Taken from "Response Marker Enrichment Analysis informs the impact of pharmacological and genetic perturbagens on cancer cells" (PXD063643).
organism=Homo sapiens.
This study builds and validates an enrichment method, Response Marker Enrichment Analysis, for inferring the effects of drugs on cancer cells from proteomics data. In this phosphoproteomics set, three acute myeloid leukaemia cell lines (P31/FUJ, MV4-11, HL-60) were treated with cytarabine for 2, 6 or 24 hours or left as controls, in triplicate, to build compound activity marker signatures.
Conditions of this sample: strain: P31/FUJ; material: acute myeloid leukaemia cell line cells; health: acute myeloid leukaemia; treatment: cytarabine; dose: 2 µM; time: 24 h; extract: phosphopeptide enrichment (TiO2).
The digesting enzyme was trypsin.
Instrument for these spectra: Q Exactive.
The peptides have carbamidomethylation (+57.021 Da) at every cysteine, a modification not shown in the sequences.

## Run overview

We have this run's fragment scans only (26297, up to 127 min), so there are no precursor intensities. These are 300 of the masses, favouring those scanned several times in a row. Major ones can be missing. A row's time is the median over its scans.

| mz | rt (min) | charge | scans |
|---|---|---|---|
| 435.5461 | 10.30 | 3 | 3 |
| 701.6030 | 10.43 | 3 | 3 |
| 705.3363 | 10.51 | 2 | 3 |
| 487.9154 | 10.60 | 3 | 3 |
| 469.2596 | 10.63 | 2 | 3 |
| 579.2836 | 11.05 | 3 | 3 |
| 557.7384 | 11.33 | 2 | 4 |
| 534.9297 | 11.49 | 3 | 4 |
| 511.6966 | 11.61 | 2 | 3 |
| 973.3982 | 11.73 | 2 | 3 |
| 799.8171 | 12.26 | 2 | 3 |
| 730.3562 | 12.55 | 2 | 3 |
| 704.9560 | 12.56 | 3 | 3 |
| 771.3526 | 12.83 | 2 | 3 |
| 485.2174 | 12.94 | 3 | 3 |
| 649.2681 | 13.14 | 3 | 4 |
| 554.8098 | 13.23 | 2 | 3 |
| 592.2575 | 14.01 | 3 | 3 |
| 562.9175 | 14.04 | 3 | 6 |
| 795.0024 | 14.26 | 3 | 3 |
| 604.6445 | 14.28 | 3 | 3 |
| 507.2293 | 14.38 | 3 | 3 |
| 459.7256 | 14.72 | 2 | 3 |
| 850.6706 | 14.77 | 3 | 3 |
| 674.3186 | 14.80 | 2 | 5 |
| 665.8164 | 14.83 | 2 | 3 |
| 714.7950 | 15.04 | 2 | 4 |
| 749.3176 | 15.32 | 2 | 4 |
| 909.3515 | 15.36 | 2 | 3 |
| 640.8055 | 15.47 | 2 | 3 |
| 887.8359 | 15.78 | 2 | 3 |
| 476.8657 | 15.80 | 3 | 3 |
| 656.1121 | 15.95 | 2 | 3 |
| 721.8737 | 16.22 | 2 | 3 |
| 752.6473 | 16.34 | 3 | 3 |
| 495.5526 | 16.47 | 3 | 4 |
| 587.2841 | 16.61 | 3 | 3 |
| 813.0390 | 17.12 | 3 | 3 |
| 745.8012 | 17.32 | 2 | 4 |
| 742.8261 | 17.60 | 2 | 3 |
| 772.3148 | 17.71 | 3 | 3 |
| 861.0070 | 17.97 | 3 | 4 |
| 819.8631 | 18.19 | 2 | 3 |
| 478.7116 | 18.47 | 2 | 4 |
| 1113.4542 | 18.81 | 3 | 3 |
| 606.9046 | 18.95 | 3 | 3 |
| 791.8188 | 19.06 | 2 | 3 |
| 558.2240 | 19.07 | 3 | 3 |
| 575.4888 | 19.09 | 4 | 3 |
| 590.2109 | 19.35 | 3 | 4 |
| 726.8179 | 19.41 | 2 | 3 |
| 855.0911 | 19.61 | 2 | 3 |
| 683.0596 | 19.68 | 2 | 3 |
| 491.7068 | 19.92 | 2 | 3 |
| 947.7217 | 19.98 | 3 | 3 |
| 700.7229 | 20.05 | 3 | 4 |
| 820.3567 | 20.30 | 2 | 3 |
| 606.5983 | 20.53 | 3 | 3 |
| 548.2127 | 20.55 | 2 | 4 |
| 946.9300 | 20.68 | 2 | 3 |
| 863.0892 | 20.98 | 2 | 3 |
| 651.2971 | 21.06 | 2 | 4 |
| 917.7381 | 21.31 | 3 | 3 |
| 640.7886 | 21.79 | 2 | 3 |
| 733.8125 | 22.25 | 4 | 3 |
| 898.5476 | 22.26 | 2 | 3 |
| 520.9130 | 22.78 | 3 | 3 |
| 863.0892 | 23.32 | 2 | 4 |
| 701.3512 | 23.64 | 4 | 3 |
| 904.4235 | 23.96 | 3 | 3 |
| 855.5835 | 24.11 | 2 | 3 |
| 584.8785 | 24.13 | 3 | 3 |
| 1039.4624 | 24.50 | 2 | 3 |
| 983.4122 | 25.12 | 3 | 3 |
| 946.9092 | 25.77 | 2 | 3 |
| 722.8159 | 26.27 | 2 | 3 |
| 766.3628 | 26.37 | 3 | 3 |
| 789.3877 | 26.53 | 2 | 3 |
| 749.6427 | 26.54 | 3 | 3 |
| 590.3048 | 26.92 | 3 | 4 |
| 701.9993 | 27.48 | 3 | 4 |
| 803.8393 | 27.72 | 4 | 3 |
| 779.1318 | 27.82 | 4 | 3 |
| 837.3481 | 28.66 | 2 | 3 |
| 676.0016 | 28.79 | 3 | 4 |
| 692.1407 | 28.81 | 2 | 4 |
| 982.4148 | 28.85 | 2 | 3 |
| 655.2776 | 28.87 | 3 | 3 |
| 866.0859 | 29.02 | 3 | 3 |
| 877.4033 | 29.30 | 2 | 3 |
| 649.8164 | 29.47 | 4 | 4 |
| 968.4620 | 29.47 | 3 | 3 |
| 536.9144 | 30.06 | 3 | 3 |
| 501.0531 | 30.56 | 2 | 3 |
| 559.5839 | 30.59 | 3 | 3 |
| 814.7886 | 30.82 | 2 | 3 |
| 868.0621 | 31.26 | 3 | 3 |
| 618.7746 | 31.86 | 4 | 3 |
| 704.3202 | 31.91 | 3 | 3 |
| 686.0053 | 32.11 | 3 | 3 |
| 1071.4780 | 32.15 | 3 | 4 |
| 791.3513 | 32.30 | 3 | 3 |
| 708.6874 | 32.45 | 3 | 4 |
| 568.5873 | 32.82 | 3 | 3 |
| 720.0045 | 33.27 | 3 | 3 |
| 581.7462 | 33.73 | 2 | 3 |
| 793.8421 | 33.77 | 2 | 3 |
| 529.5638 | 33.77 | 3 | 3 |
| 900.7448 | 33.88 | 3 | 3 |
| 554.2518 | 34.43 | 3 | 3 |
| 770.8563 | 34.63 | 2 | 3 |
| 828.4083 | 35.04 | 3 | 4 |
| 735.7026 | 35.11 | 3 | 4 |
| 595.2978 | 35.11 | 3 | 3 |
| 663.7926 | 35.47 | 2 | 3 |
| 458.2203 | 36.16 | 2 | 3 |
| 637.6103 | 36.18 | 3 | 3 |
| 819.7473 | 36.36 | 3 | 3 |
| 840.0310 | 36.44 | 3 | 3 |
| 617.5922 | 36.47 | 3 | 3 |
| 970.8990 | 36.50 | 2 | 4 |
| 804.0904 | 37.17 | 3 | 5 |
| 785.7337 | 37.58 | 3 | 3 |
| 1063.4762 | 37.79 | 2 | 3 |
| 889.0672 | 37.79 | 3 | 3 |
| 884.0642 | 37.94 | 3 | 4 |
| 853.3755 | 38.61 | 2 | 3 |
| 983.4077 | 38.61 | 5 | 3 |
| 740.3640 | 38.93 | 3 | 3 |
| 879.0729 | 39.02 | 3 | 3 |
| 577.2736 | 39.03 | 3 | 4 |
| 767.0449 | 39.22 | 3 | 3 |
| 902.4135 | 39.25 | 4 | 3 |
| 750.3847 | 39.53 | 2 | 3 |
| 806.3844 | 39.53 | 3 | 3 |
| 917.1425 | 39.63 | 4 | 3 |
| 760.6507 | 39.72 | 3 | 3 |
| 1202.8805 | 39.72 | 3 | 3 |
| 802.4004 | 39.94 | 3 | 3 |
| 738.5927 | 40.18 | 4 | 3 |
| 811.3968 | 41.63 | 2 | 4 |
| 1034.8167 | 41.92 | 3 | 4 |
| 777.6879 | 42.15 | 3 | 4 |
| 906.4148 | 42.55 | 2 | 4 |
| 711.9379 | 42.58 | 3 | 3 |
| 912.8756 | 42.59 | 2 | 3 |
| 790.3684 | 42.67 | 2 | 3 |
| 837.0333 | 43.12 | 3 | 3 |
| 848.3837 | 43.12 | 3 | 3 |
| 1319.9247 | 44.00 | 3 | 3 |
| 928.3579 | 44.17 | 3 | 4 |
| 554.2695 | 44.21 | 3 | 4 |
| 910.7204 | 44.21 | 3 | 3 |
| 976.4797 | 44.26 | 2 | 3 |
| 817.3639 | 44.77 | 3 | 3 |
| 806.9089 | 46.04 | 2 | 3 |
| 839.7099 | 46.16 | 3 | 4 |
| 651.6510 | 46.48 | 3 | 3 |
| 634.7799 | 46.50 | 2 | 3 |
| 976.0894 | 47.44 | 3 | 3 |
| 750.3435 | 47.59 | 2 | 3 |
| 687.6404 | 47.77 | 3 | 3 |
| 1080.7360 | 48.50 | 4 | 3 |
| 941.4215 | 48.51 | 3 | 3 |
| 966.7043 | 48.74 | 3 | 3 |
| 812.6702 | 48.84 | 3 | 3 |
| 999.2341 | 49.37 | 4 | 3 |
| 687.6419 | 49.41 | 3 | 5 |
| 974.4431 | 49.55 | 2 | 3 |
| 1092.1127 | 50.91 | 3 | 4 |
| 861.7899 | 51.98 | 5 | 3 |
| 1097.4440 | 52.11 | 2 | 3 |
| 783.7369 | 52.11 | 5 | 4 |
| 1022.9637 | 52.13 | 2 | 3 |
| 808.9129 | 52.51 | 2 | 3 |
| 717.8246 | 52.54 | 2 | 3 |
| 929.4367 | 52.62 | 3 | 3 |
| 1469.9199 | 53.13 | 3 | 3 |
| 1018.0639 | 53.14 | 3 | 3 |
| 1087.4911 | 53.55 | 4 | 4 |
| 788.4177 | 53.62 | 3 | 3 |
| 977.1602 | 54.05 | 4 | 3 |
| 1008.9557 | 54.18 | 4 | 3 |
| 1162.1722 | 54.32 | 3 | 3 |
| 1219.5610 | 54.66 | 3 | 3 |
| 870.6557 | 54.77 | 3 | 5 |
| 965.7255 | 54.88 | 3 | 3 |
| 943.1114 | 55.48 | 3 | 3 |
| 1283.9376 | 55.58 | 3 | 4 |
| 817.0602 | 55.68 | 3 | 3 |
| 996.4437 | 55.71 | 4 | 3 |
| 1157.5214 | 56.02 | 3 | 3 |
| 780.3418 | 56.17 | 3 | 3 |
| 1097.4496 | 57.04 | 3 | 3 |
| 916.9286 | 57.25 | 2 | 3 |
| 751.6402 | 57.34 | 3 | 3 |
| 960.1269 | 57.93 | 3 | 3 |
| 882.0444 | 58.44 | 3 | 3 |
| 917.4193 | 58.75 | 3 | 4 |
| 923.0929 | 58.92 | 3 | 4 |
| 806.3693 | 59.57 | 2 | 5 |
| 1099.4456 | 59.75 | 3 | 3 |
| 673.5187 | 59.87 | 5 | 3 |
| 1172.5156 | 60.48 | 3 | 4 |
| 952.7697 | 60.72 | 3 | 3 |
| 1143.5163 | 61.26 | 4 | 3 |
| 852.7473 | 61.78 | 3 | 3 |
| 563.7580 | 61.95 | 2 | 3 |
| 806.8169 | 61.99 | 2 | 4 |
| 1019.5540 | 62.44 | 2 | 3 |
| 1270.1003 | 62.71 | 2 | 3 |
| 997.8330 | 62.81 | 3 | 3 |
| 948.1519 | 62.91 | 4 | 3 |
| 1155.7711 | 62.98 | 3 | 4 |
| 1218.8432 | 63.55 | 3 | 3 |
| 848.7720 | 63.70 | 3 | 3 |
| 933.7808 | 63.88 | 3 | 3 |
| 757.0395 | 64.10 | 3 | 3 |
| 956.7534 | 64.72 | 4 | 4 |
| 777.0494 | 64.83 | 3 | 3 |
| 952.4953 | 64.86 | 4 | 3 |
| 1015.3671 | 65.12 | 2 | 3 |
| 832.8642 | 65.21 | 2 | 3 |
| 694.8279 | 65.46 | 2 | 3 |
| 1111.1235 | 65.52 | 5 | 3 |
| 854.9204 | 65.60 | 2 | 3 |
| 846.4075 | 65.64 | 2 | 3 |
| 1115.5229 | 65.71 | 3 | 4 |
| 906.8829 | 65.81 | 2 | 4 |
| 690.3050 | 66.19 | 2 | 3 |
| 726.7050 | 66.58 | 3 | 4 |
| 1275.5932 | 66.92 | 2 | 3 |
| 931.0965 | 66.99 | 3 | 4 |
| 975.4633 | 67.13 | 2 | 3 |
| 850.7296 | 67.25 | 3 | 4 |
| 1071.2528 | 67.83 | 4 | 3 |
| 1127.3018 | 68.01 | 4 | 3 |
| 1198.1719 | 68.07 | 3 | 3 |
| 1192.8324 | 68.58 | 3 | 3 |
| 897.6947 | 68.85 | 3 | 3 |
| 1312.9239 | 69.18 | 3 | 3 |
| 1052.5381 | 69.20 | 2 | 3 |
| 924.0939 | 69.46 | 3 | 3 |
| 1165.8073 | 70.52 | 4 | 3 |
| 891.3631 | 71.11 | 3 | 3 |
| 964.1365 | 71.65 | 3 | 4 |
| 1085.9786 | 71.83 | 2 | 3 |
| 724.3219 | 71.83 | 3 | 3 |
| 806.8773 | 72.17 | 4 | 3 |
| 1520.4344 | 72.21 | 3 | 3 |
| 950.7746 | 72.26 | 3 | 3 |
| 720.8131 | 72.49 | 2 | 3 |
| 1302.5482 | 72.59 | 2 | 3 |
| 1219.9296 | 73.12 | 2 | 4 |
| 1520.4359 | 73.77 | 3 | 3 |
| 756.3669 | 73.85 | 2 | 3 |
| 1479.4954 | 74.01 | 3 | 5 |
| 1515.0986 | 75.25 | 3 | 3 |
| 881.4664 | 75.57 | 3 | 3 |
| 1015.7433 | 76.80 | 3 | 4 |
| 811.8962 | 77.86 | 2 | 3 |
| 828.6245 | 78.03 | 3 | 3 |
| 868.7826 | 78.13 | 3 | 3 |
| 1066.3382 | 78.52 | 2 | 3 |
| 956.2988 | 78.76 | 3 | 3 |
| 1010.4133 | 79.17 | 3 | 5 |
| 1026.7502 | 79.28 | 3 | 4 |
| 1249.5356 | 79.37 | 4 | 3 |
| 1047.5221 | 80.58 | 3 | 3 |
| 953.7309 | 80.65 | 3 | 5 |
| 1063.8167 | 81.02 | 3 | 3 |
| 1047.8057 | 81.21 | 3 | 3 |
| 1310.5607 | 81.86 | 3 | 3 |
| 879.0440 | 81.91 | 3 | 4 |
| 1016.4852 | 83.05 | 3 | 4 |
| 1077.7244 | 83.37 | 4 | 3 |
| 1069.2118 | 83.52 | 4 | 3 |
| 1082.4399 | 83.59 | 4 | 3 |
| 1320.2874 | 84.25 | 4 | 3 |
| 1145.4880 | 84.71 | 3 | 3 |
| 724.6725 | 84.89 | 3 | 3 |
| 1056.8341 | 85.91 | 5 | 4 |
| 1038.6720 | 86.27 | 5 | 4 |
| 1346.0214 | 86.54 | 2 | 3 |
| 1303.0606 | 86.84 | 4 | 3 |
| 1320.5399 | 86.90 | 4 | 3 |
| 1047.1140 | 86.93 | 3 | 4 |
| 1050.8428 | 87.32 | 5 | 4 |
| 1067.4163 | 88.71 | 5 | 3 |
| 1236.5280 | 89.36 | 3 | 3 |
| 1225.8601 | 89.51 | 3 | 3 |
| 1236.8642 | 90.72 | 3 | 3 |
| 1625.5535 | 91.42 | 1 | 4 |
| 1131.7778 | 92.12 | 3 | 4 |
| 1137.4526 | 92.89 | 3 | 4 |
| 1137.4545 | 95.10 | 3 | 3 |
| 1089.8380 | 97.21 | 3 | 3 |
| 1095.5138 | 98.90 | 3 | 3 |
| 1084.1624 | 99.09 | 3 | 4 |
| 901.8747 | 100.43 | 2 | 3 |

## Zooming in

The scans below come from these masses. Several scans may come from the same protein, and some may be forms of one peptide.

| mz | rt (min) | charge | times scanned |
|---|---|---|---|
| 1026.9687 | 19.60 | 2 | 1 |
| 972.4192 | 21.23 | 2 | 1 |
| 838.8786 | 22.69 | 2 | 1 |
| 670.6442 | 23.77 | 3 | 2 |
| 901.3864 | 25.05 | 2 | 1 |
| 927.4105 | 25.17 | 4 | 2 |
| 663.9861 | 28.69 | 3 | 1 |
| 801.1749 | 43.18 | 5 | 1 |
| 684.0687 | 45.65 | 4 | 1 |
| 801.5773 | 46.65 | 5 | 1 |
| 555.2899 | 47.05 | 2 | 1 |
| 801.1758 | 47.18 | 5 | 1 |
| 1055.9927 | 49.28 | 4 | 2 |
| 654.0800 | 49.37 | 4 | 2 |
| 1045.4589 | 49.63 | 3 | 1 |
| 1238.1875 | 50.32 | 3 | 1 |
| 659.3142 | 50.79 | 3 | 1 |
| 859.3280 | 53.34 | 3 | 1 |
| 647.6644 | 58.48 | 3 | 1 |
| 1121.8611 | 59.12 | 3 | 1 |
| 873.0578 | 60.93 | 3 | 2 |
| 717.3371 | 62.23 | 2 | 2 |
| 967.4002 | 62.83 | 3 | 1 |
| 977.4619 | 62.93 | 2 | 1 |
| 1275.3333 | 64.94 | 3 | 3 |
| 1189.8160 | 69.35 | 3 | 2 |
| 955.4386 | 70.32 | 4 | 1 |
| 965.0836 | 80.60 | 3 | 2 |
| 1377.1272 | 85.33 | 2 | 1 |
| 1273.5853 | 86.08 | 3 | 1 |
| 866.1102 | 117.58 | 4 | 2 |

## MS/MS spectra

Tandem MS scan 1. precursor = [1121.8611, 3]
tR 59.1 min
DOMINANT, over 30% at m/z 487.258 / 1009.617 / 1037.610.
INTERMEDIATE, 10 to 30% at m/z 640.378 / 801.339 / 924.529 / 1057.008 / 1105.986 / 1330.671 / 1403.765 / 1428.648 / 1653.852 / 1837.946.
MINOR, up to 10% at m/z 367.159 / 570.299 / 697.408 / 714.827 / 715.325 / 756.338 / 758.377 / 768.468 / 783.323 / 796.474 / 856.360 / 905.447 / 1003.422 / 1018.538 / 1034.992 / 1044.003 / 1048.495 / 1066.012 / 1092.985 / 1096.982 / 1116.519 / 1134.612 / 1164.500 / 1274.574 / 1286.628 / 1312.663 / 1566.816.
Peaks accounted for: 487.258 y5+ | 856.360 y8+ | 1003.422 y9+ | 1116.519 y10+ | 1274.574 y12+ | 1428.648 y14+ | 714.827 y14++ | 640.378 b6+ | 697.408 b7+ | 796.474 b8+ | 924.529 b9+ | 1037.610 b10+ | 1403.765 b14+ | 1566.816 b15+ | 1653.852 b16+ | 570.299 y6-H3PO4+ | 758.377 y8-H3PO4+ | 905.447 y9-H3PO4+ | 1018.538 y10-H3PO4+ | 1330.671 y14-H3PO4+ | 756.338 y15-H3PO4++ | 1837.946 b18-H3PO4+ | 768.468 a8+ | 1009.617 a10+ | 367.159 internal-PPGD | 715.325 y14++ isotope
Peptide matches:
- RVVLGDGVQLPPGDYSTT(+79.97)PGGTLFSTT(+79.97)PGGTR: 0.70
- RVVLGDGVQLPPGDYSTT(+79.97)PGGTLFS(+79.97)TTPGGTR: 0.10
- RVVLGDGVQLPPGDYS(+79.97)TTPGGTLFSTT(+79.97)PGGTR: 0.05
- RVVLGDGVQLPPGDYST(+79.97)TPGGTLFSTT(+79.97)PGGTR: 0.05
Positional isomers that this scan does not fully resolve.
From: Eukaryotic translation initiation factor 4E-binding protein 1 (EIF4EBP1, Q13541)

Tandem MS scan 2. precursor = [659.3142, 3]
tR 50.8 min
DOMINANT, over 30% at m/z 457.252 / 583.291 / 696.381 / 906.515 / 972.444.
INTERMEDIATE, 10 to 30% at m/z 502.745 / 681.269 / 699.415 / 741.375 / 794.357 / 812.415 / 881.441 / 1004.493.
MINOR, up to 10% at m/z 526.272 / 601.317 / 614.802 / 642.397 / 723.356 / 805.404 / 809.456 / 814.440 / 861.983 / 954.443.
Peaks accounted for: 457.252 y5+ | 681.269 y7+ | 794.357 y8+ | 1004.493 y10+ | 502.745 y10++ | 741.375 b8+ | 812.415 b9+ | 972.444 b10+ | 526.272 y6-H3PO4+ | 583.291 y7-H3PO4+ | 696.381 y8-H3PO4+ | 809.456 y9-H3PO4+ | 906.515 y10-H3PO4+ | 954.443 b10-H2O+
Peptide matches:
- LALAGEGEACPLLGS(+79.97)PGAGR: 0.90
From: Interleukin-17 receptor A (IL17RA, Q96F46)

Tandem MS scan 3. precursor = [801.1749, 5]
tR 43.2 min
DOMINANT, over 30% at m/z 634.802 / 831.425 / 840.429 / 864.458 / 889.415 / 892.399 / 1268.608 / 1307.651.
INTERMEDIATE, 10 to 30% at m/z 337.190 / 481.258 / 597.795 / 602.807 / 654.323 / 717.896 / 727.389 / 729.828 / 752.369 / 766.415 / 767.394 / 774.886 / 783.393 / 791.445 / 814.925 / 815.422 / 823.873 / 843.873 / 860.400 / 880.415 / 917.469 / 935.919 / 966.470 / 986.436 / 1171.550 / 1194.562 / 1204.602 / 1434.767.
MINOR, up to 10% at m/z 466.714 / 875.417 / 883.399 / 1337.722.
Peaks accounted for: 727.389 y6+ | 1171.550 y10+ | 1268.608 y11+ | 634.802 y11++ | 843.873 y15++ | 892.399 y16++ | 935.919 y17++ | 986.436 y18++ | 889.415 b15++ | 966.470 b17++ | 1204.602 y11-CH4SO+ | 602.807 y11-CH4SO++ | 860.400 y16-CH4SO++ | 883.399 y16-H2O++ | 823.873 b14-H2O++ | 840.429 b15-H3PO4++ | 880.415 b15-H2O++ | 917.469 b17-H3PO4++
Peptide matches:
- NS(+79.97)PVTKT(+79.97)PPRDLPTIPGVTSPSSDEPPM(+15.99)EASQSHLR: 0.60
- NS(+79.97)PVT(+79.97)KTPPRDLPTIPGVTSPSSDEPPM(+15.99)EASQSHLR: 0.10
- NSPVT(+79.97)KT(+79.97)PPRDLPTIPGVTSPSSDEPPM(+15.99)EASQSHLR: 0.05
- NS(+79.97)PVTKTPPRDLPT(+79.97)IPGVTSPSSDEPPM(+15.99)EASQSHLR: 0.05
- something else: 0.20
Positional isomers that this scan does not fully resolve.
From: Eukaryotic translation initiation factor 4E-binding protein 1 (EIF4EBP1, Q13541)

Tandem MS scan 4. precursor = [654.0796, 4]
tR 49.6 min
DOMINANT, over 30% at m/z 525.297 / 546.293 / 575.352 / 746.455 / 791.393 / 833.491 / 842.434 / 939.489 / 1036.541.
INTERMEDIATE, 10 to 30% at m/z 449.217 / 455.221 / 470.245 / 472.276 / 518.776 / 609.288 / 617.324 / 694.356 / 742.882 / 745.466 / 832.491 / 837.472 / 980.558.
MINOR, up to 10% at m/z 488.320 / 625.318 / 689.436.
Peaks accounted for: 546.293 y6+ | 617.324 y7+ | 842.434 y9+ | 939.489 y10+ | 470.245 y10++ | 1036.541 y11+ | 518.776 y11++ | 837.472 b8+ | 694.356 y15-H3PO4++ | 742.882 y16-H3PO4++ | 791.393 y17-H3PO4++ | 609.288 internal-PLEDGP
Peptide matches:
- VLIPLEDGPPPPANS(+79.97)PPPQAPAGSSK: 0.90
From: Ras-related protein Rab-44 (RAB44, Q7Z6P3)

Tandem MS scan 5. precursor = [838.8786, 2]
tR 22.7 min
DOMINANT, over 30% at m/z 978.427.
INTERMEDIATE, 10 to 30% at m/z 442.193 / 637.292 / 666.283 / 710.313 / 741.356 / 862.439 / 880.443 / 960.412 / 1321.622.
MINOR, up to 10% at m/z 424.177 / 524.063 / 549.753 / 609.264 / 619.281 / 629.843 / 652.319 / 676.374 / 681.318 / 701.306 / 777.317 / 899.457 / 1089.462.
Peaks accounted for: 609.264 y5+ | 666.283 y6+ | 978.427 y9+ | 710.313 y13++ | 777.317 y7-NH3+ | 880.443 y9-H3PO4+ | 960.412 y9-H2O+ | 1089.462 y10-NH3+ | 1321.622 y13-H3PO4+ | 701.306 y13-H2O++ | 681.318 b7-H2O+ | 442.193 internal-PDTQ
Peptide matches:
- GSLPDTQPSQGPST(+79.97)PK: 0.65
- GSLPDTQPSQGPS(+79.97)TPK: 0.25
Positional isomers that this scan does not fully resolve.
From: Kinesin-like protein KIF18B (KIF18B, Q86Y91)

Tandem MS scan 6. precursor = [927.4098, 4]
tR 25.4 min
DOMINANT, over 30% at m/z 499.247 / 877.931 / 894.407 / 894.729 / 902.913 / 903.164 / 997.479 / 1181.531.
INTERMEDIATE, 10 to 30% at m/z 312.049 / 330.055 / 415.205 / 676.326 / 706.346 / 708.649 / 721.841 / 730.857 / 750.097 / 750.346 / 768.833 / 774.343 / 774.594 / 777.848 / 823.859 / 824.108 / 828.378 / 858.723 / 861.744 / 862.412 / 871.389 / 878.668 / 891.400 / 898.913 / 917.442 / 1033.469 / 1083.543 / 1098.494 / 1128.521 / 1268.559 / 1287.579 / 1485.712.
Peaks accounted for: 706.346 y8+ | 997.479 y11+ | 499.247 y11++ | 730.857 y16++ | 708.649 y22+++ | 415.205 b3+ | 1033.469 b20++ | 721.841 y16-H2O++ | 1287.579 y28-H2O++ | 1485.712 b15-H3PO4+ | 902.913 precursor-H3PO4++++ | 903.164 precursor-H3PO4++++ isotope
Peptide matches:
- IWDPTPSHT(+79.97)PAGAATPGRGDT(+79.97)PGHATPGHGGATSSAR: 0.15
- IWDPT(+79.97)PSHTPAGAATPGRGDT(+79.97)PGHATPGHGGATSSAR: 0.10
- IWDPTPSHTPAGAAT(+79.97)PGRGDT(+79.97)PGHATPGHGGATSSAR: 0.05
- something else: 0.70
Positional isomers that this scan does not fully resolve.
From: Splicing factor 3B subunit 1 (SF3B1, O75533), if the peptide is right

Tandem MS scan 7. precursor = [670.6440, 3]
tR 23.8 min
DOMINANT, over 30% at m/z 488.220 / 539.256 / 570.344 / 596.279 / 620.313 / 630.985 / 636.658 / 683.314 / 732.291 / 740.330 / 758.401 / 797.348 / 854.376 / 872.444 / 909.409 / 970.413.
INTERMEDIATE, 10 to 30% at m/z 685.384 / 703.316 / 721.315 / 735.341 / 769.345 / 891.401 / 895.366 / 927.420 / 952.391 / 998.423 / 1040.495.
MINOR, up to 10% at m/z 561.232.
Peaks accounted for: none
Peptide matches: unidentified

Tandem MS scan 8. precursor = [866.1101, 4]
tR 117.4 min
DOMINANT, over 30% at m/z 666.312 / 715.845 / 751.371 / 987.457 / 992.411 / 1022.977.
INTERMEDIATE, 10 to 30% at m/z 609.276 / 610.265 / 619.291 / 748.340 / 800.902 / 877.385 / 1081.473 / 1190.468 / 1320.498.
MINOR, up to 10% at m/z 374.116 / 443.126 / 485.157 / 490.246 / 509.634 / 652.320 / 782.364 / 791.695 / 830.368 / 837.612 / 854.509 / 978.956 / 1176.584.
Peaks accounted for: none
Peptide matches: not identified

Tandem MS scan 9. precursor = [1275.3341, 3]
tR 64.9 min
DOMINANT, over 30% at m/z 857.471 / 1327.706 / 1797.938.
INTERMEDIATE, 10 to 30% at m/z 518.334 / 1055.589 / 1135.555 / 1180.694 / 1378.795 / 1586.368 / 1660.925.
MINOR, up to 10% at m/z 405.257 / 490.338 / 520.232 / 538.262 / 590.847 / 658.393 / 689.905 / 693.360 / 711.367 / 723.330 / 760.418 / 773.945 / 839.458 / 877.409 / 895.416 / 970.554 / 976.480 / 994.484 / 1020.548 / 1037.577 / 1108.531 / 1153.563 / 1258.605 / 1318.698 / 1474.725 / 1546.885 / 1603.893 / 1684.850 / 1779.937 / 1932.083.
Peaks accounted for: 1546.885 y13+ | 773.945 y13++ | 1603.893 y14+ | 658.393 y11-NH3++
Peptide matches:
- T(+79.97)SFLHLLHQNSFATGLTATVGVDFRVKTLLVDNK isolated at M+1: 0.15
- TS(+79.97)FLHLLHQNSFATGLTATVGVDFRVKTLLVDNK isolated at M+1: 0.15
- TSFLHLLHQNS(+79.97)FATGLTATVGVDFRVKTLLVDNK isolated at M+1: 0.10
- TSFLHLLHQNSFAT(+79.97)GLTATVGVDFRVKTLLVDNK isolated at M+1: 0.05
- something else: 0.55
Positional isomers that this scan does not fully resolve.
From: Ras-related protein Rab-44 (RAB44, Q7Z6P3), if the peptide is right

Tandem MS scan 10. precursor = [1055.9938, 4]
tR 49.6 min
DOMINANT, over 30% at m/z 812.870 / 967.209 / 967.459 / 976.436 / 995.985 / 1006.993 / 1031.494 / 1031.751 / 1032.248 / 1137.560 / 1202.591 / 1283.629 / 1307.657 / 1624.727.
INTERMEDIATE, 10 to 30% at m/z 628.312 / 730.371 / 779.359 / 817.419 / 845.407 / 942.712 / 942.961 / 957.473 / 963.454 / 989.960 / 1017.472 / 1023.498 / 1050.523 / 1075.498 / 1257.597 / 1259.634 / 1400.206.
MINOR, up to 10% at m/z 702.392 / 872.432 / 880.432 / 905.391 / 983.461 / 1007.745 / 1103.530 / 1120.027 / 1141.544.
Peaks accounted for: 905.391 y9+ | 976.436 y10+ | 1075.498 y11+ | 1624.727 y16+ | 812.870 y16++ | 1283.629 y25++ | 702.392 b7+ | 817.419 b8+ | 1137.560 b12-H3PO4+ | 779.359 b15-H3PO4++ | 1031.494 precursor-H3PO4++++ | 1031.751 precursor-H3PO4++++ isotope
Peptide matches:
- AVSPPHLDGPPS(+79.97)PRS(+79.97)PVIGSEVFLPNSNHVASGAGEAEER: 0.40
- AVSPPHLDGPPS(+79.97)PRSPVIGS(+79.97)EVFLPNSNHVASGAGEAEER: 0.10
- AVSPPHLDGPPSPRS(+79.97)PVIGS(+79.97)EVFLPNSNHVASGAGEAEER: 0.05
- something else: 0.45
Positional isomers that this scan does not fully resolve.
From: Protein PML (PML, P29590), if the peptide is right

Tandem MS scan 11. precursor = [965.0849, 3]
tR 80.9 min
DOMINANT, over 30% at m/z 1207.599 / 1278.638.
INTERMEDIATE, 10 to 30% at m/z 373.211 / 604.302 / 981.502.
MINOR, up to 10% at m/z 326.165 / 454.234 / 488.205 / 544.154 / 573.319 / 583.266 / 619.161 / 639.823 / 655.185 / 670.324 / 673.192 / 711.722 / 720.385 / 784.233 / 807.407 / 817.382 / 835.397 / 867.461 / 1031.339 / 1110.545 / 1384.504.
Peaks accounted for: none
Peptide matches: no confident match

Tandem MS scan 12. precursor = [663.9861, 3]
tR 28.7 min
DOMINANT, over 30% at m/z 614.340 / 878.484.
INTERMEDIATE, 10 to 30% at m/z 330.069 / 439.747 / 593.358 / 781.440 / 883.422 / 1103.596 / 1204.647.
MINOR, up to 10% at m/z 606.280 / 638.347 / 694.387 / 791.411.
Peaks accounted for: 593.358 y5+ | 694.387 y6+ | 781.440 y7+ | 878.484 y8+ | 439.747 y8++ | 1103.596 y11-H3PO4+ | 1204.647 y12-H3PO4+ | 638.347 y13-H3PO4++
Peptide matches:
- TDTAVQATGS(+79.97)VPSTPIAHR isolated at M+1: 0.75
- TDTAVQAT(+79.97)GSVPSTPIAHR isolated at M+1: 0.15
Positional isomers that this scan does not fully resolve.
From: Nuclear distribution protein nudE homolog 1 (NDE1, Q9NXR1)

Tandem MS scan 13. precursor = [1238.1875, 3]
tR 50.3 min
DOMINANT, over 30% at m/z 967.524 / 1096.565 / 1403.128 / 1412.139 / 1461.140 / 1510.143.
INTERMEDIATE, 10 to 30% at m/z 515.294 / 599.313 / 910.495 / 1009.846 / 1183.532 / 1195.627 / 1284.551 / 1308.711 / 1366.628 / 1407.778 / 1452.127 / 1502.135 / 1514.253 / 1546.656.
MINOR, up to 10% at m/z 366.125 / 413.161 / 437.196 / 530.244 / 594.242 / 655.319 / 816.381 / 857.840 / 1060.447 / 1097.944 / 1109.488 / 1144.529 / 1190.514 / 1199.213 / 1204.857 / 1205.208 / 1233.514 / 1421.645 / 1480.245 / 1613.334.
Peaks accounted for: none
Peptide matches: unidentified

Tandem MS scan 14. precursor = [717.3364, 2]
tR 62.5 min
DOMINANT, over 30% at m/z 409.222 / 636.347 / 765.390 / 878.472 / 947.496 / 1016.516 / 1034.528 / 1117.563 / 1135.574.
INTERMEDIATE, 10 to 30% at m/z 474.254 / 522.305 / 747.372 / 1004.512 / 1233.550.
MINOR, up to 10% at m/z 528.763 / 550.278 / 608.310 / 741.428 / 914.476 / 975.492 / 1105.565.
Peaks accounted for: 409.222 y3+ | 522.305 y4+ | 636.347 y5+ | 765.390 y6+ | 878.472 y7+ | 1233.550 y10+ | 747.372 y6-H2O+ | 947.496 y8-H3PO4+ | 474.254 y8-H3PO4++ | 1034.528 y9-H3PO4+ | 1135.574 y10-H3PO4+
Peptide matches:
- SLTSS(+79.97)LENIFSR: 0.98
From: TBC1 domain family member 4 (TBC1D4, O60343)

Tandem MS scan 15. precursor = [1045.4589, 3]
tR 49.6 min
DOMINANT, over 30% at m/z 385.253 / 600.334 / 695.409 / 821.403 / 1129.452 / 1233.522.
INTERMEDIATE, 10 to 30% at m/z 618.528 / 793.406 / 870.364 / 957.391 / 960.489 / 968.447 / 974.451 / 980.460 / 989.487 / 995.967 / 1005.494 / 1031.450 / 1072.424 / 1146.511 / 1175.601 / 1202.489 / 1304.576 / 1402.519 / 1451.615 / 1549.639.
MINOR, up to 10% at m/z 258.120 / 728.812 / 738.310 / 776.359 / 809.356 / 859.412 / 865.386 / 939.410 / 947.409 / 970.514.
Peaks accounted for: 385.253 y3+ | 870.364 y7+ | 957.391 y8+ | 1072.424 y9+ | 1129.452 y10+ | 1402.519 y13+ | 821.403 b7+ | 989.487 b9+ | 1175.601 b11+ | 859.412 y8-H3PO4+ | 974.451 y9-H3PO4+ | 1031.450 y10-H3PO4+ | 1146.511 y11-H3PO4+ | 1233.522 y12-H3PO4+ | 1304.576 y13-H3PO4+ | 1451.615 y14-H3PO4+
Peptide matches:
- KYSDVEVPASVTGYSFASDGDSGTCS(+79.97)PLR isolated at M+2: 0.80
- KYSDVEVPASVTGYSFASDGDSGT(+79.97)CSPLR isolated at M+2: 0.05
Positional isomers that this scan does not fully resolve.
From: Alpha-adducin (ADD1, P35611)

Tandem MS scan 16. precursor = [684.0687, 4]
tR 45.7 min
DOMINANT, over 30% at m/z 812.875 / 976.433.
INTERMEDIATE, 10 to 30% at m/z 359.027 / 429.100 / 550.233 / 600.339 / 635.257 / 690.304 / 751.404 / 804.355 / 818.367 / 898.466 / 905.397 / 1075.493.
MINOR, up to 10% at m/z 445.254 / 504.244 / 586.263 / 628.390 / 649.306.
Peaks accounted for: 504.244 y4+ | 690.304 y6+ | 818.367 y8+ | 905.397 y9+ | 976.433 y10+ | 1075.493 y11+ | 812.875 y16++ | 804.355 y16-NH3++ | 751.404 b8-H3PO4+ | 898.466 b9-H3PO4+ | 649.306 internal-PNSNHV
Peptide matches:
- S(+79.97)PVIGSEVFLPNSNHVASGAGEAEER: 0.80
- SPVIGS(+79.97)EVFLPNSNHVASGAGEAEER: 0.10
Positional isomers that this scan does not fully resolve.
From: Protein PML (PML, P29590)

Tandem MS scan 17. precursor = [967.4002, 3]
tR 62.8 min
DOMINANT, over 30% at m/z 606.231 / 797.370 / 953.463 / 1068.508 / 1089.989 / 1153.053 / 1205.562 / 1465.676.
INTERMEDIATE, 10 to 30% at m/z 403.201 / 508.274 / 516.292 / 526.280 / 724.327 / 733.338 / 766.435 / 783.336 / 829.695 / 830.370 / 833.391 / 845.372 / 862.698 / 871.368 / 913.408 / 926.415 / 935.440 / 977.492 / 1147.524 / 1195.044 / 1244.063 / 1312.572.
Peaks accounted for: 403.201 y5+ | 516.292 y6+ | 766.435 y8+ | 1465.676 y15-H3PO4+ | 833.391 y17-H3PO4++ | 508.274 b5-H3PO4+
Peptide matches:
- S(+79.97)LDPLGSEEEAEASEDDS(+79.97)LHLLGGGGR: 0.20
- S(+79.97)LDPLGSEEEAEAS(+79.97)EDDSLHLLGGGGR: 0.15
- SLDPLGS(+79.97)EEEAEASEDDS(+79.97)LHLLGGGGR: 0.10
- SLDPLGS(+79.97)EEEAEAS(+79.97)EDDSLHLLGGGGR: 0.05
- something else: 0.50
Positional isomers that this scan does not fully resolve.
From: Periodic tryptophan protein 2 homolog (PWP2, Q15269), if the peptide is right

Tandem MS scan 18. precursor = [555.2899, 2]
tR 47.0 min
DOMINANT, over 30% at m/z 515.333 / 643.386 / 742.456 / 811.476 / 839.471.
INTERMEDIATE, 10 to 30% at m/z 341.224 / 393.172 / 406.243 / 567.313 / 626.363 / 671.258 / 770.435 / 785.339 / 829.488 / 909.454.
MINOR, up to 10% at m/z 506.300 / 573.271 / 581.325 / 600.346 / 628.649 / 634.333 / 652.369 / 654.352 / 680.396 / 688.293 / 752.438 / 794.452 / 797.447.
Peaks accounted for: 515.333 y4+ | 643.386 y5+ | 742.456 y6+ | 909.454 y7+ | 626.363 y5-NH3+ | 811.476 y7-H3PO4+ | 406.243 y7-H3PO4++ | 506.300 precursor-H3PO4++
Peptide matches:
- SLS(+79.97)VQNLIR: 0.98
From: Potassium voltage-gated channel subfamily KQT member 5 (KCNQ5, Q9NR82)

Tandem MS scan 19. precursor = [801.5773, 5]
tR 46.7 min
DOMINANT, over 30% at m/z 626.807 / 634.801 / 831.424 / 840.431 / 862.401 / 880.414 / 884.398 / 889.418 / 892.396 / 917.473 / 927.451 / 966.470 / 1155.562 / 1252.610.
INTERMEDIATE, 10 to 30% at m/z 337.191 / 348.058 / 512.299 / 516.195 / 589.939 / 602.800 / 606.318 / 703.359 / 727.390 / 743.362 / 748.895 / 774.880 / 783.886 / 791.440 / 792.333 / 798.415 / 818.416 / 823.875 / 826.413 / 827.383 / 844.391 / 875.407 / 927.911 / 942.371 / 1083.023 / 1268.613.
Peaks accounted for: 512.299 y4+ | 727.390 y6+ | 798.415 y7+ | 927.451 y8+ | 1155.562 y10+ | 1252.610 y11+ | 626.807 y11++ | 884.398 y16++ | 589.939 y16+++ | 927.911 y17++ | 1268.613 y24++ | 889.418 b15++ | 875.407 y16-H2O++ | 783.886 b14-H3PO4++ | 823.875 b14-H2O++ | 840.431 b15-H3PO4++ | 880.414 b15-H2O++ | 516.195 internal-PSSDE
Peptide matches:
- NS(+79.97)PVTKT(+79.97)PPRDLPTIP(+15.99)GVTSPSSDEPPMEASQSHLR isolated at M+2: 0.75
- NS(+79.97)PVTKT(+79.97)PPRDLPTIPGVTSPSSDEPPM(+15.99)EASQSHLR isolated at M+2: 0.10
- something else: 0.15
Positional isomers that this scan does not fully resolve.
From: Eukaryotic translation initiation factor 4E-binding protein 1 (EIF4EBP1, Q13541)

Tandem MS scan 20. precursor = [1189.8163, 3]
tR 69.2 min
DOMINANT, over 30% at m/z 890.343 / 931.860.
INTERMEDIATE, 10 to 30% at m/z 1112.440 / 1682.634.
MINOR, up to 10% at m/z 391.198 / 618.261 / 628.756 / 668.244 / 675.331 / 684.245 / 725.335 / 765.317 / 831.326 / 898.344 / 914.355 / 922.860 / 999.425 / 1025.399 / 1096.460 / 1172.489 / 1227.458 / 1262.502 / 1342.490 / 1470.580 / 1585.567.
Peaks accounted for: 391.198 y3+ | 765.317 y6+ | 1025.399 y8+ | 1112.440 y9+ | 1227.458 y10+ | 1342.490 y11+ | 1585.567 y13+ | 1682.634 y14+ | 890.343 y15++ | 684.245 b5+ | 831.326 b6+ | 931.860 y16-H3PO4++ | 914.355 b7-H2O+
Peptide matches:
- YFDEEFTAQM(+15.99)ITIT(+79.97)PPDQDDSMECVDSER isolated at M+2: 0.85
- something else: 0.15
From: RAC-alpha serine/threonine-protein kinase (AKT1, P31749)

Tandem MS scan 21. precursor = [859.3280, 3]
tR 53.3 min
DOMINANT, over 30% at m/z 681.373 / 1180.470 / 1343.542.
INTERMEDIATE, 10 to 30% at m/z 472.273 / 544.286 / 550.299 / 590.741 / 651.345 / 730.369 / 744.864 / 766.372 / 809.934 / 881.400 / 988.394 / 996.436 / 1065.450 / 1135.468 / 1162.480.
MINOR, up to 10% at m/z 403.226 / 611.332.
Peaks accounted for: 403.226 y3+ | 550.299 y4+ | 651.345 y5+ | 766.372 y6+ | 881.400 y7+ | 996.436 y8+ | 988.394 b8+ | 1135.468 b9+ | 1065.450 y9-H3PO4+ | 1180.470 y10-H3PO4+ | 590.741 y10-H3PO4++ | 1343.542 y11-H3PO4+
Peptide matches:
- AKNWEDEDFYDS(+79.97)DDDTFLDR: 0.99
From: Kanadaptin (SLC4A1AP, Q9BWU0)

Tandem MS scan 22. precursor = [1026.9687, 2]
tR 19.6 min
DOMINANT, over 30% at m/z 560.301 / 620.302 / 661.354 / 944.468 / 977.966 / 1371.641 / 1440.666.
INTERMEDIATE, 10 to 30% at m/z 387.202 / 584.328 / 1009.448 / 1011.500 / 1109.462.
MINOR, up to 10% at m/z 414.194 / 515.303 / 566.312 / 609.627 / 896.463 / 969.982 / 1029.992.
Peaks accounted for: 560.301 y5+ | 661.354 y6+ | 944.468 y9+ | 1371.641 y13+ | 387.202 b3+ | 515.303 b4+ | 1109.462 b9+ | 1440.666 y14-H3PO4+ | 584.328 b5-H3PO4+ | 896.463 b8-H3PO4+ | 1011.500 b9-H3PO4+ | 977.966 precursor-H3PO4++
Peptide matches:
- ILCKS(+79.97)PQSDPADTPTNTK: 0.90
From: Proliferation marker protein Ki-67 (MKI67, P46013)

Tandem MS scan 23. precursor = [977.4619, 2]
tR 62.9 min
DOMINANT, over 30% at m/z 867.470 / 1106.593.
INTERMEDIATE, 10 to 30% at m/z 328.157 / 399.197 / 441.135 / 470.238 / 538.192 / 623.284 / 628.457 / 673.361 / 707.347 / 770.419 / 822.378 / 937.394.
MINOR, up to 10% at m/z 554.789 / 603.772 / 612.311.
Peaks accounted for: 673.361 y6+ | 770.419 y7+ | 867.470 y8+ | 1106.593 y11+ | 441.135 b4-H3PO4+ | 538.192 b5-H3PO4+
Peptide matches:
- (-17.03)-QMS(+79.97)EPIVPAAPPPPQGFK: 0.90
From: ETS translocation variant 5 (ETV5, P41161)

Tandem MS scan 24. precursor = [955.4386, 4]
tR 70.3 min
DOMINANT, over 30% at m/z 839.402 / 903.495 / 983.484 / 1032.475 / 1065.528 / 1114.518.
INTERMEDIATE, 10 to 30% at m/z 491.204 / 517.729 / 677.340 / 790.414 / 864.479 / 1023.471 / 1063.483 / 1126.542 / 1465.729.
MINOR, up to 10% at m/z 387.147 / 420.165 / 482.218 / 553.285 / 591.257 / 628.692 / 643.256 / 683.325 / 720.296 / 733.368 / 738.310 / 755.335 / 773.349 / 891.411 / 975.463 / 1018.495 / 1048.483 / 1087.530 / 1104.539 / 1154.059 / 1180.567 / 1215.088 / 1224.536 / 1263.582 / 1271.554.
Peaks accounted for: 903.495 y9+ | 1465.729 y14+ | 733.368 y14++ | 839.402 y16++ | 1032.475 y20++ | 738.310 b6+ | 790.414 y16-H3PO4++ | 983.484 y20-H3PO4++ | 1023.471 y20-H2O++ | 591.257 b5-H2O+ | 720.296 b6-H2O+
Peptide matches:
- QIS(+79.97)ISEPQAFLFGQEPSSDPDGAPRT(+79.97)PPGVTFSAK: 0.35
- QISIS(+79.97)EPQAFLFGQEPSSDPDGAPRT(+79.97)PPGVTFSAK: 0.20
- something else: 0.45
Positional isomers that this scan does not fully resolve.
From: Ras-related protein Rab-44 (RAB44, Q7Z6P3), if the peptide is right

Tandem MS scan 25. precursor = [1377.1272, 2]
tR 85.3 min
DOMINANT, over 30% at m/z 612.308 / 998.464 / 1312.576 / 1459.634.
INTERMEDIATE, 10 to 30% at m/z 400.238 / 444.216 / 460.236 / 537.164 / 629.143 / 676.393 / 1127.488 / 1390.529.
Peaks accounted for: 400.238 y4+ | 612.308 y6+ | 998.464 y10+ | 1127.488 y11+ | 1312.576 y13+ | 1459.634 y14+
Peptide matches:
- QISIS(+79.97)EPQAFLFGQEPSSDPDGAPR: 0.60
- QIS(+79.97)ISEPQAFLFGQEPSSDPDGAPR: 0.30
Positional isomers that this scan does not fully resolve.
From: Ras-related protein Rab-44 (RAB44, Q7Z6P3)

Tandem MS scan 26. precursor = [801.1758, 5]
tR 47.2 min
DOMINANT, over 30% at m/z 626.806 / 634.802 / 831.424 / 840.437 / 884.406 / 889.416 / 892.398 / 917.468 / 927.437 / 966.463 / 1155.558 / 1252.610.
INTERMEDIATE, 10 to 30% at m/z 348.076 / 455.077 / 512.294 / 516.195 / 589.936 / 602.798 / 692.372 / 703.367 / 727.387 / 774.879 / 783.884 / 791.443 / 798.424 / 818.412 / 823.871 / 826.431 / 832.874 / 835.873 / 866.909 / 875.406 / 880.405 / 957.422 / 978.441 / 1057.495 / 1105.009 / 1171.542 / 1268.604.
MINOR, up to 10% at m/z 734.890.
Peaks accounted for: 512.294 y4+ | 727.387 y6+ | 798.424 y7+ | 1155.558 y10+ | 1252.610 y11+ | 626.806 y11++ | 835.873 y15++ | 884.406 y16++ | 589.936 y16+++ | 978.441 y18++ | 1268.604 y24++ | 832.874 b14++ | 889.416 b15++ | 875.406 y16-H2O++ | 783.884 b14-H3PO4++ | 823.871 b14-H2O++ | 840.437 b15-H3PO4++ | 880.405 b15-H2O++ | 516.195 internal-PSSDE
Peptide matches:
- NS(+79.97)PVTKT(+79.97)PPRDLPTIP(+15.99)GVTSPSSDEPPMEASQSHLR: 0.55
- NS(+79.97)PVTKT(+79.97)PPRDLPTIPGVTSPSSDEPPM(+15.99)EASQSHLR: 0.20
- something else: 0.25
Positional isomers that this scan does not fully resolve.
From: Eukaryotic translation initiation factor 4E-binding protein 1 (EIF4EBP1, Q13541), if the peptide is right

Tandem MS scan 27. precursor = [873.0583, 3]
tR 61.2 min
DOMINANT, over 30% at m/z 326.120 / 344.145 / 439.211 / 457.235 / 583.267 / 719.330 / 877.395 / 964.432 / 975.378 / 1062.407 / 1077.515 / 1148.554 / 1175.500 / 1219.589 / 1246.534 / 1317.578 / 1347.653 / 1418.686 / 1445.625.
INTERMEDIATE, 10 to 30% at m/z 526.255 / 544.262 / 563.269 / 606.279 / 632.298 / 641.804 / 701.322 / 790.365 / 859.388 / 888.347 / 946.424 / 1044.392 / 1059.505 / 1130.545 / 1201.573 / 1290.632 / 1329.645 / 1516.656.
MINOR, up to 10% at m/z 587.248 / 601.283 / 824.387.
Peaks accounted for: 888.347 y8+ | 975.378 y9+ | 1062.407 y10+ | 1175.500 y11+ | 1246.534 y12+ | 1317.578 y13+ | 1445.625 y15+ | 1516.656 y16+ | 344.145 b3+ | 457.235 b4+ | 544.262 b5+ | 601.283 b6+ | 632.298 y6-H3PO4+ | 719.330 y7-H3PO4+ | 790.365 y8-H3PO4+ | 877.395 y9-H3PO4+ | 964.432 y10-H3PO4+ | 1044.392 y10-H2O+ | 1077.515 y11-H3PO4+ | 1148.554 y12-H3PO4+ | 1219.589 y13-H3PO4+ | 1290.632 y14-H3PO4+ | 1347.653 y15-H3PO4+ | 1418.686 y16-H3PO4+ | 526.255 b5-H2O+ | 583.267 b6-H2O+
Peptide matches:
- (+42.01)-AETLSGLGDSGAAGAAALSSASS(+79.97)ETGTR: 0.85
- (+42.01)-AETLSGLGDSGAAGAAALSSAS(+79.97)SETGTR: 0.05
Positional isomers that this scan does not fully resolve.
From: Scaffold attachment factor B1 (SAFB, Q15424)

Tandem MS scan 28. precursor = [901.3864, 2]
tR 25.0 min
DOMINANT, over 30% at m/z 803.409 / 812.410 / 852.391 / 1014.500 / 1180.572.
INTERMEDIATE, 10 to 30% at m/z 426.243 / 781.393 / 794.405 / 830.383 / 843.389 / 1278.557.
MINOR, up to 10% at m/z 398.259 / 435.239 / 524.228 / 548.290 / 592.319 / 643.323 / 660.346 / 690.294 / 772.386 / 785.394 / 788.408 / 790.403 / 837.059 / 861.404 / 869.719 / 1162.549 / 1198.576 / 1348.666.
Peaks accounted for: 435.239 y3+ | 660.346 y5+ | 788.408 y6+ | 1014.500 y8+ | 1278.557 y10+ | 524.228 b4+ | 643.323 y5-NH3+ | 1180.572 y10-H3PO4+ | 426.243 b4-H3PO4+ | 690.294 b6-H3PO4+ | 852.391 precursor-H3PO4++
Peptide matches:
- RT(+79.97)SVPS(+79.97)PEQPQPYR: 0.65
- RTS(+79.97)VPS(+79.97)PEQPQPYR: 0.25
Positional isomers that this scan does not fully resolve.
From: DENN domain-containing protein 1A (DENND1A, Q8TEH3)

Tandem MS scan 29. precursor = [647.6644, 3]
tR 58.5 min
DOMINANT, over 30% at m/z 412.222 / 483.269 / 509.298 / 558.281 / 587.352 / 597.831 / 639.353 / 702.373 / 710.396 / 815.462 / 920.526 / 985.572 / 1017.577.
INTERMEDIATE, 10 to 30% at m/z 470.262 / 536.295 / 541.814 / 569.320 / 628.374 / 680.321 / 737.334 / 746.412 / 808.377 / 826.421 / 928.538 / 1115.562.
Peaks accounted for: 680.321 y6+ | 737.334 y7+ | 808.377 y8+ | 1115.562 y11+ | 558.281 y11++ | 470.262 b5+ | 569.320 b6+ | 826.421 b8+ | 483.269 y5-H3PO4+ | 639.353 y7-H3PO4+ | 710.396 y8-H3PO4+ | 920.526 y10-H3PO4+ | 1017.577 y11-H3PO4+ | 509.298 y11-H3PO4++
Peptide matches:
- DAGLLVEQPPLAGVAAS(+79.97)PR: 0.90
From: Nuclear factor of activated T-cells, cytoplasmic 2 (NFATC2, Q13469)

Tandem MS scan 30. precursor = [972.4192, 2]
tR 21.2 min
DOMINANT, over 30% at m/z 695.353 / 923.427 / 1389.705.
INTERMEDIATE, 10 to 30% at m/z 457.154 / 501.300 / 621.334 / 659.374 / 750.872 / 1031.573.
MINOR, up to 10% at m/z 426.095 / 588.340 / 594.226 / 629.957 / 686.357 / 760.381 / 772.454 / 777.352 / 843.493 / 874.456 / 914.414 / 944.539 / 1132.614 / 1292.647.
Peaks accounted for: 501.300 y4+ | 588.340 y5+ | 659.374 y6+ | 772.454 y7+ | 843.493 y8+ | 944.539 y9+ | 1031.573 y10+ | 1132.614 y11+ | 1292.647 y12+ | 1389.705 y13+ | 695.353 y13++ | 426.095 b3+ | 686.357 y13-H2O++ | 750.872 y14-H2O++ | 457.154 b4-H3PO4+ | 923.427 precursor-H3PO4++
Peptide matches:
- S(+79.97)EEEPCTSTAIASPEKK: 0.99
From: Nucleolar protein 58 (NOP58, Q9Y2X3)

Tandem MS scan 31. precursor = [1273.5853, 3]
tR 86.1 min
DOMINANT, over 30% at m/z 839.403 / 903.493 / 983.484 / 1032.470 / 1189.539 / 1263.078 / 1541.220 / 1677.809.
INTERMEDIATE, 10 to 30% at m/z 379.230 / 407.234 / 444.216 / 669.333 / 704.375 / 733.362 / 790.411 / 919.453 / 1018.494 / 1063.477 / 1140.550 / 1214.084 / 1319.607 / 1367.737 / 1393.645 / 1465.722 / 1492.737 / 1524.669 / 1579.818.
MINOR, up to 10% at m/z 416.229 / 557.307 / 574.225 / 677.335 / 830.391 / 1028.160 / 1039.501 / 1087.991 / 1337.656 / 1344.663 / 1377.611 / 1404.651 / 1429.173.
Peaks accounted for: 903.493 y9+ | 1337.656 y12+ | 669.333 y12++ | 1465.722 y14+ | 733.362 y14++ | 1677.809 y16+ | 839.403 y16++ | 1032.470 y20++ | 1189.539 y23++ | 1263.078 y24++ | 1319.607 y25++ | 1541.220 y29++ | 1367.737 y14-H3PO4+ | 1579.818 y16-H3PO4+ | 790.411 y16-H3PO4++ | 830.391 y16-H2O++ | 983.484 y20-H3PO4++ | 1087.991 y21-H2O++ | 1140.550 y23-H3PO4++ | 1214.084 y24-H3PO4++ | 557.307 internal-PQAFL | 704.375 internal-PQAFLF
Peptide matches:
- QIS(+79.97)ISEPQAFLFGQEPSSDPDGAPRT(+79.97)PPGVTFSAK: 0.55
- QISIS(+79.97)EPQAFLFGQEPSSDPDGAPRT(+79.97)PPGVTFSAK: 0.30
- something else: 0.15
Positional isomers that this scan does not fully resolve.
From: Ras-related protein Rab-44 (RAB44, Q7Z6P3)

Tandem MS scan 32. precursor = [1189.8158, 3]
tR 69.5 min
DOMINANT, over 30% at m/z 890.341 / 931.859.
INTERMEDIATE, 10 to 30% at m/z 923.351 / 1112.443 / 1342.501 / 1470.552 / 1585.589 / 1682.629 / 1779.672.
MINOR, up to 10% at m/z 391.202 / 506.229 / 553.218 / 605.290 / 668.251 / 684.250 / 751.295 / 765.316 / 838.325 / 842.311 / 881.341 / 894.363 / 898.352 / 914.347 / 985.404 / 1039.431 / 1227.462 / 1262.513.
Peaks accounted for: 506.229 y4+ | 605.290 y5+ | 765.316 y6+ | 894.363 y7+ | 1112.443 y9+ | 1227.462 y10+ | 1342.501 y11+ | 1470.552 y12+ | 1585.589 y13+ | 1682.629 y14+ | 1779.672 y15+ | 890.341 y15++ | 684.250 b5+ | 881.341 y15-H2O++ | 931.859 y16-H3PO4++ | 914.347 b7-H2O+ | 985.404 b8-H2O+ | 668.251 internal-PPDQDD
Peptide matches:
- YFDEEFTAQM(+15.99)ITIT(+79.97)PPDQDDSMECVDSER isolated at M+2: 0.75
- YFDEEFTAQM(+15.99)IT(+79.97)ITPPDQDDSMECVDSER isolated at M+2: 0.05
- YFDEEFT(+79.97)AQM(+15.99)ITITPPDQDDSMECVDSER isolated at M+2: 0.05
Positional isomers that this scan does not fully resolve.
From: RAC-alpha serine/threonine-protein kinase (AKT1, P31749)

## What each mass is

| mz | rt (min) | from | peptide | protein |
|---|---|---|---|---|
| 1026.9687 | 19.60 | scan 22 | ILCKS(+79.97)PQSDPADTPTNTK | MKI67 |
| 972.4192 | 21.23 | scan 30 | S(+79.97)EEEPCTSTAIASPEKK | NOP58 |
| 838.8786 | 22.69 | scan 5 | GSLPDTQPSQGPST(+79.97)PK (site uncertain) | KIF18B |
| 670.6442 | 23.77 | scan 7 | unknown | - |
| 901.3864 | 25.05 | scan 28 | RT(+79.97)SVPS(+79.97)PEQPQPYR (site uncertain) | DENND1A |
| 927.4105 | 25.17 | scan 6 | IWDPTPSHT(+79.97)PAGAATPGRGDT(+79.97)PGHATPGHGGATSSAR (only a guess) | SF3B1, if the peptide is right |
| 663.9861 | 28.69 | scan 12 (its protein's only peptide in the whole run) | TDTAVQATGS(+79.97)VPSTPIAHR isolated at M+1 (site uncertain) | NDE1 (rests on one peptide) |
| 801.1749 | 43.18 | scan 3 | NS(+79.97)PVTKT(+79.97)PPRDLPTIPGVTSPSSDEPPM(+15.99)EASQSHLR (site uncertain) | EIF4EBP1 |
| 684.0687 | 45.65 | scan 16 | S(+79.97)PVIGSEVFLPNSNHVASGAGEAEER (site uncertain) | PML |
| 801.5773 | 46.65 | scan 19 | NS(+79.97)PVTKT(+79.97)PPRDLPTIP(+15.99)GVTSPSSDEPPMEASQSHLR isolated at M+2 (site uncertain) | EIF4EBP1 |
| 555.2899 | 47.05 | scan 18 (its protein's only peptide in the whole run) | SLS(+79.97)VQNLIR | KCNQ5 (rests on one peptide) |
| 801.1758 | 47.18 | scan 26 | NS(+79.97)PVTKT(+79.97)PPRDLPTIP(+15.99)GVTSPSSDEPPMEASQSHLR (uncertain) | EIF4EBP1, if the peptide is right |
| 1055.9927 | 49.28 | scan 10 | AVSPPHLDGPPS(+79.97)PRS(+79.97)PVIGSEVFLPNSNHVASGAGEAEER (only a guess) | PML, if the peptide is right |
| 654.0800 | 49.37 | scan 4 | VLIPLEDGPPPPANS(+79.97)PPPQAPAGSSK | RAB44 |
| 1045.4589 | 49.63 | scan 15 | KYSDVEVPASVTGYSFASDGDSGTCS(+79.97)PLR isolated at M+2 (site uncertain) | ADD1 |
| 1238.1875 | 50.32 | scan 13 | unknown | - |
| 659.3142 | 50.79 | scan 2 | LALAGEGEACPLLGS(+79.97)PGAGR | IL17RA |
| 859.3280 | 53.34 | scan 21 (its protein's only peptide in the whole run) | AKNWEDEDFYDS(+79.97)DDDTFLDR | SLC4A1AP (rests on one peptide) |
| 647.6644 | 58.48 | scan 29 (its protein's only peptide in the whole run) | DAGLLVEQPPLAGVAAS(+79.97)PR | NFATC2 (rests on one peptide) |
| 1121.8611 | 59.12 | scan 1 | RVVLGDGVQLPPGDYSTT(+79.97)PGGTLFSTT(+79.97)PGGTR (site uncertain) | EIF4EBP1 |
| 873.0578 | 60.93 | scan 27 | (+42.01)-AETLSGLGDSGAAGAAALSSASS(+79.97)ETGTR (site uncertain) | SAFB |
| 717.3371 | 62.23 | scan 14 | SLTSS(+79.97)LENIFSR | TBC1D4 |
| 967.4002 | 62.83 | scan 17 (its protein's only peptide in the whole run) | S(+79.97)LDPLGSEEEAEASEDDS(+79.97)LHLLGGGGR (only a guess) | PWP2, if the peptide is right (rests on one peptide) |
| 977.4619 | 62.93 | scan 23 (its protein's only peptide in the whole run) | (-17.03)-QMS(+79.97)EPIVPAAPPPPQGFK | ETV5 (rests on one peptide) |
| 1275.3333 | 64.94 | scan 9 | T(+79.97)SFLHLLHQNSFATGLTATVGVDFRVKTLLVDNK isolated at M+1 (only a guess) | RAB44, if the peptide is right |
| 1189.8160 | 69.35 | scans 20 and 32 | YFDEEFTAQM(+15.99)ITIT(+79.97)PPDQDDSMECVDSER isolated at M+2 | AKT1 |
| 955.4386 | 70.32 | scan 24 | QIS(+79.97)ISEPQAFLFGQEPSSDPDGAPRT(+79.97)PPGVTFSAK (only a guess) | RAB44, if the peptide is right |
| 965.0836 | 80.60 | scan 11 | unknown | - |
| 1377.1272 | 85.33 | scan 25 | QISIS(+79.97)EPQAFLFGQEPSSDPDGAPR (site uncertain) | RAB44 |
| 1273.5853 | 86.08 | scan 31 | QIS(+79.97)ISEPQAFLFGQEPSSDPDGAPRT(+79.97)PPGVTFSAK (site uncertain) | RAB44 |
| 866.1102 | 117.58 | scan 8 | unknown | - |

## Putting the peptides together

- Scans 1, 3 and 19: 2 peptides of Eukaryotic translation initiation factor 4E-binding protein 1 (EIF4EBP1, Q13541). These scans cover residues 20-51 and 64-99 of its 118 residues. Scan 26 may belong here too.
- Scans 4, 25 and 31: 3 peptides of Ras-related protein Rab-44 (RAB44, Q7Z6P3). These scans cover residues 409-443 and 495-520 of its 1021 residues. Scans 9 and 24 may belong here too.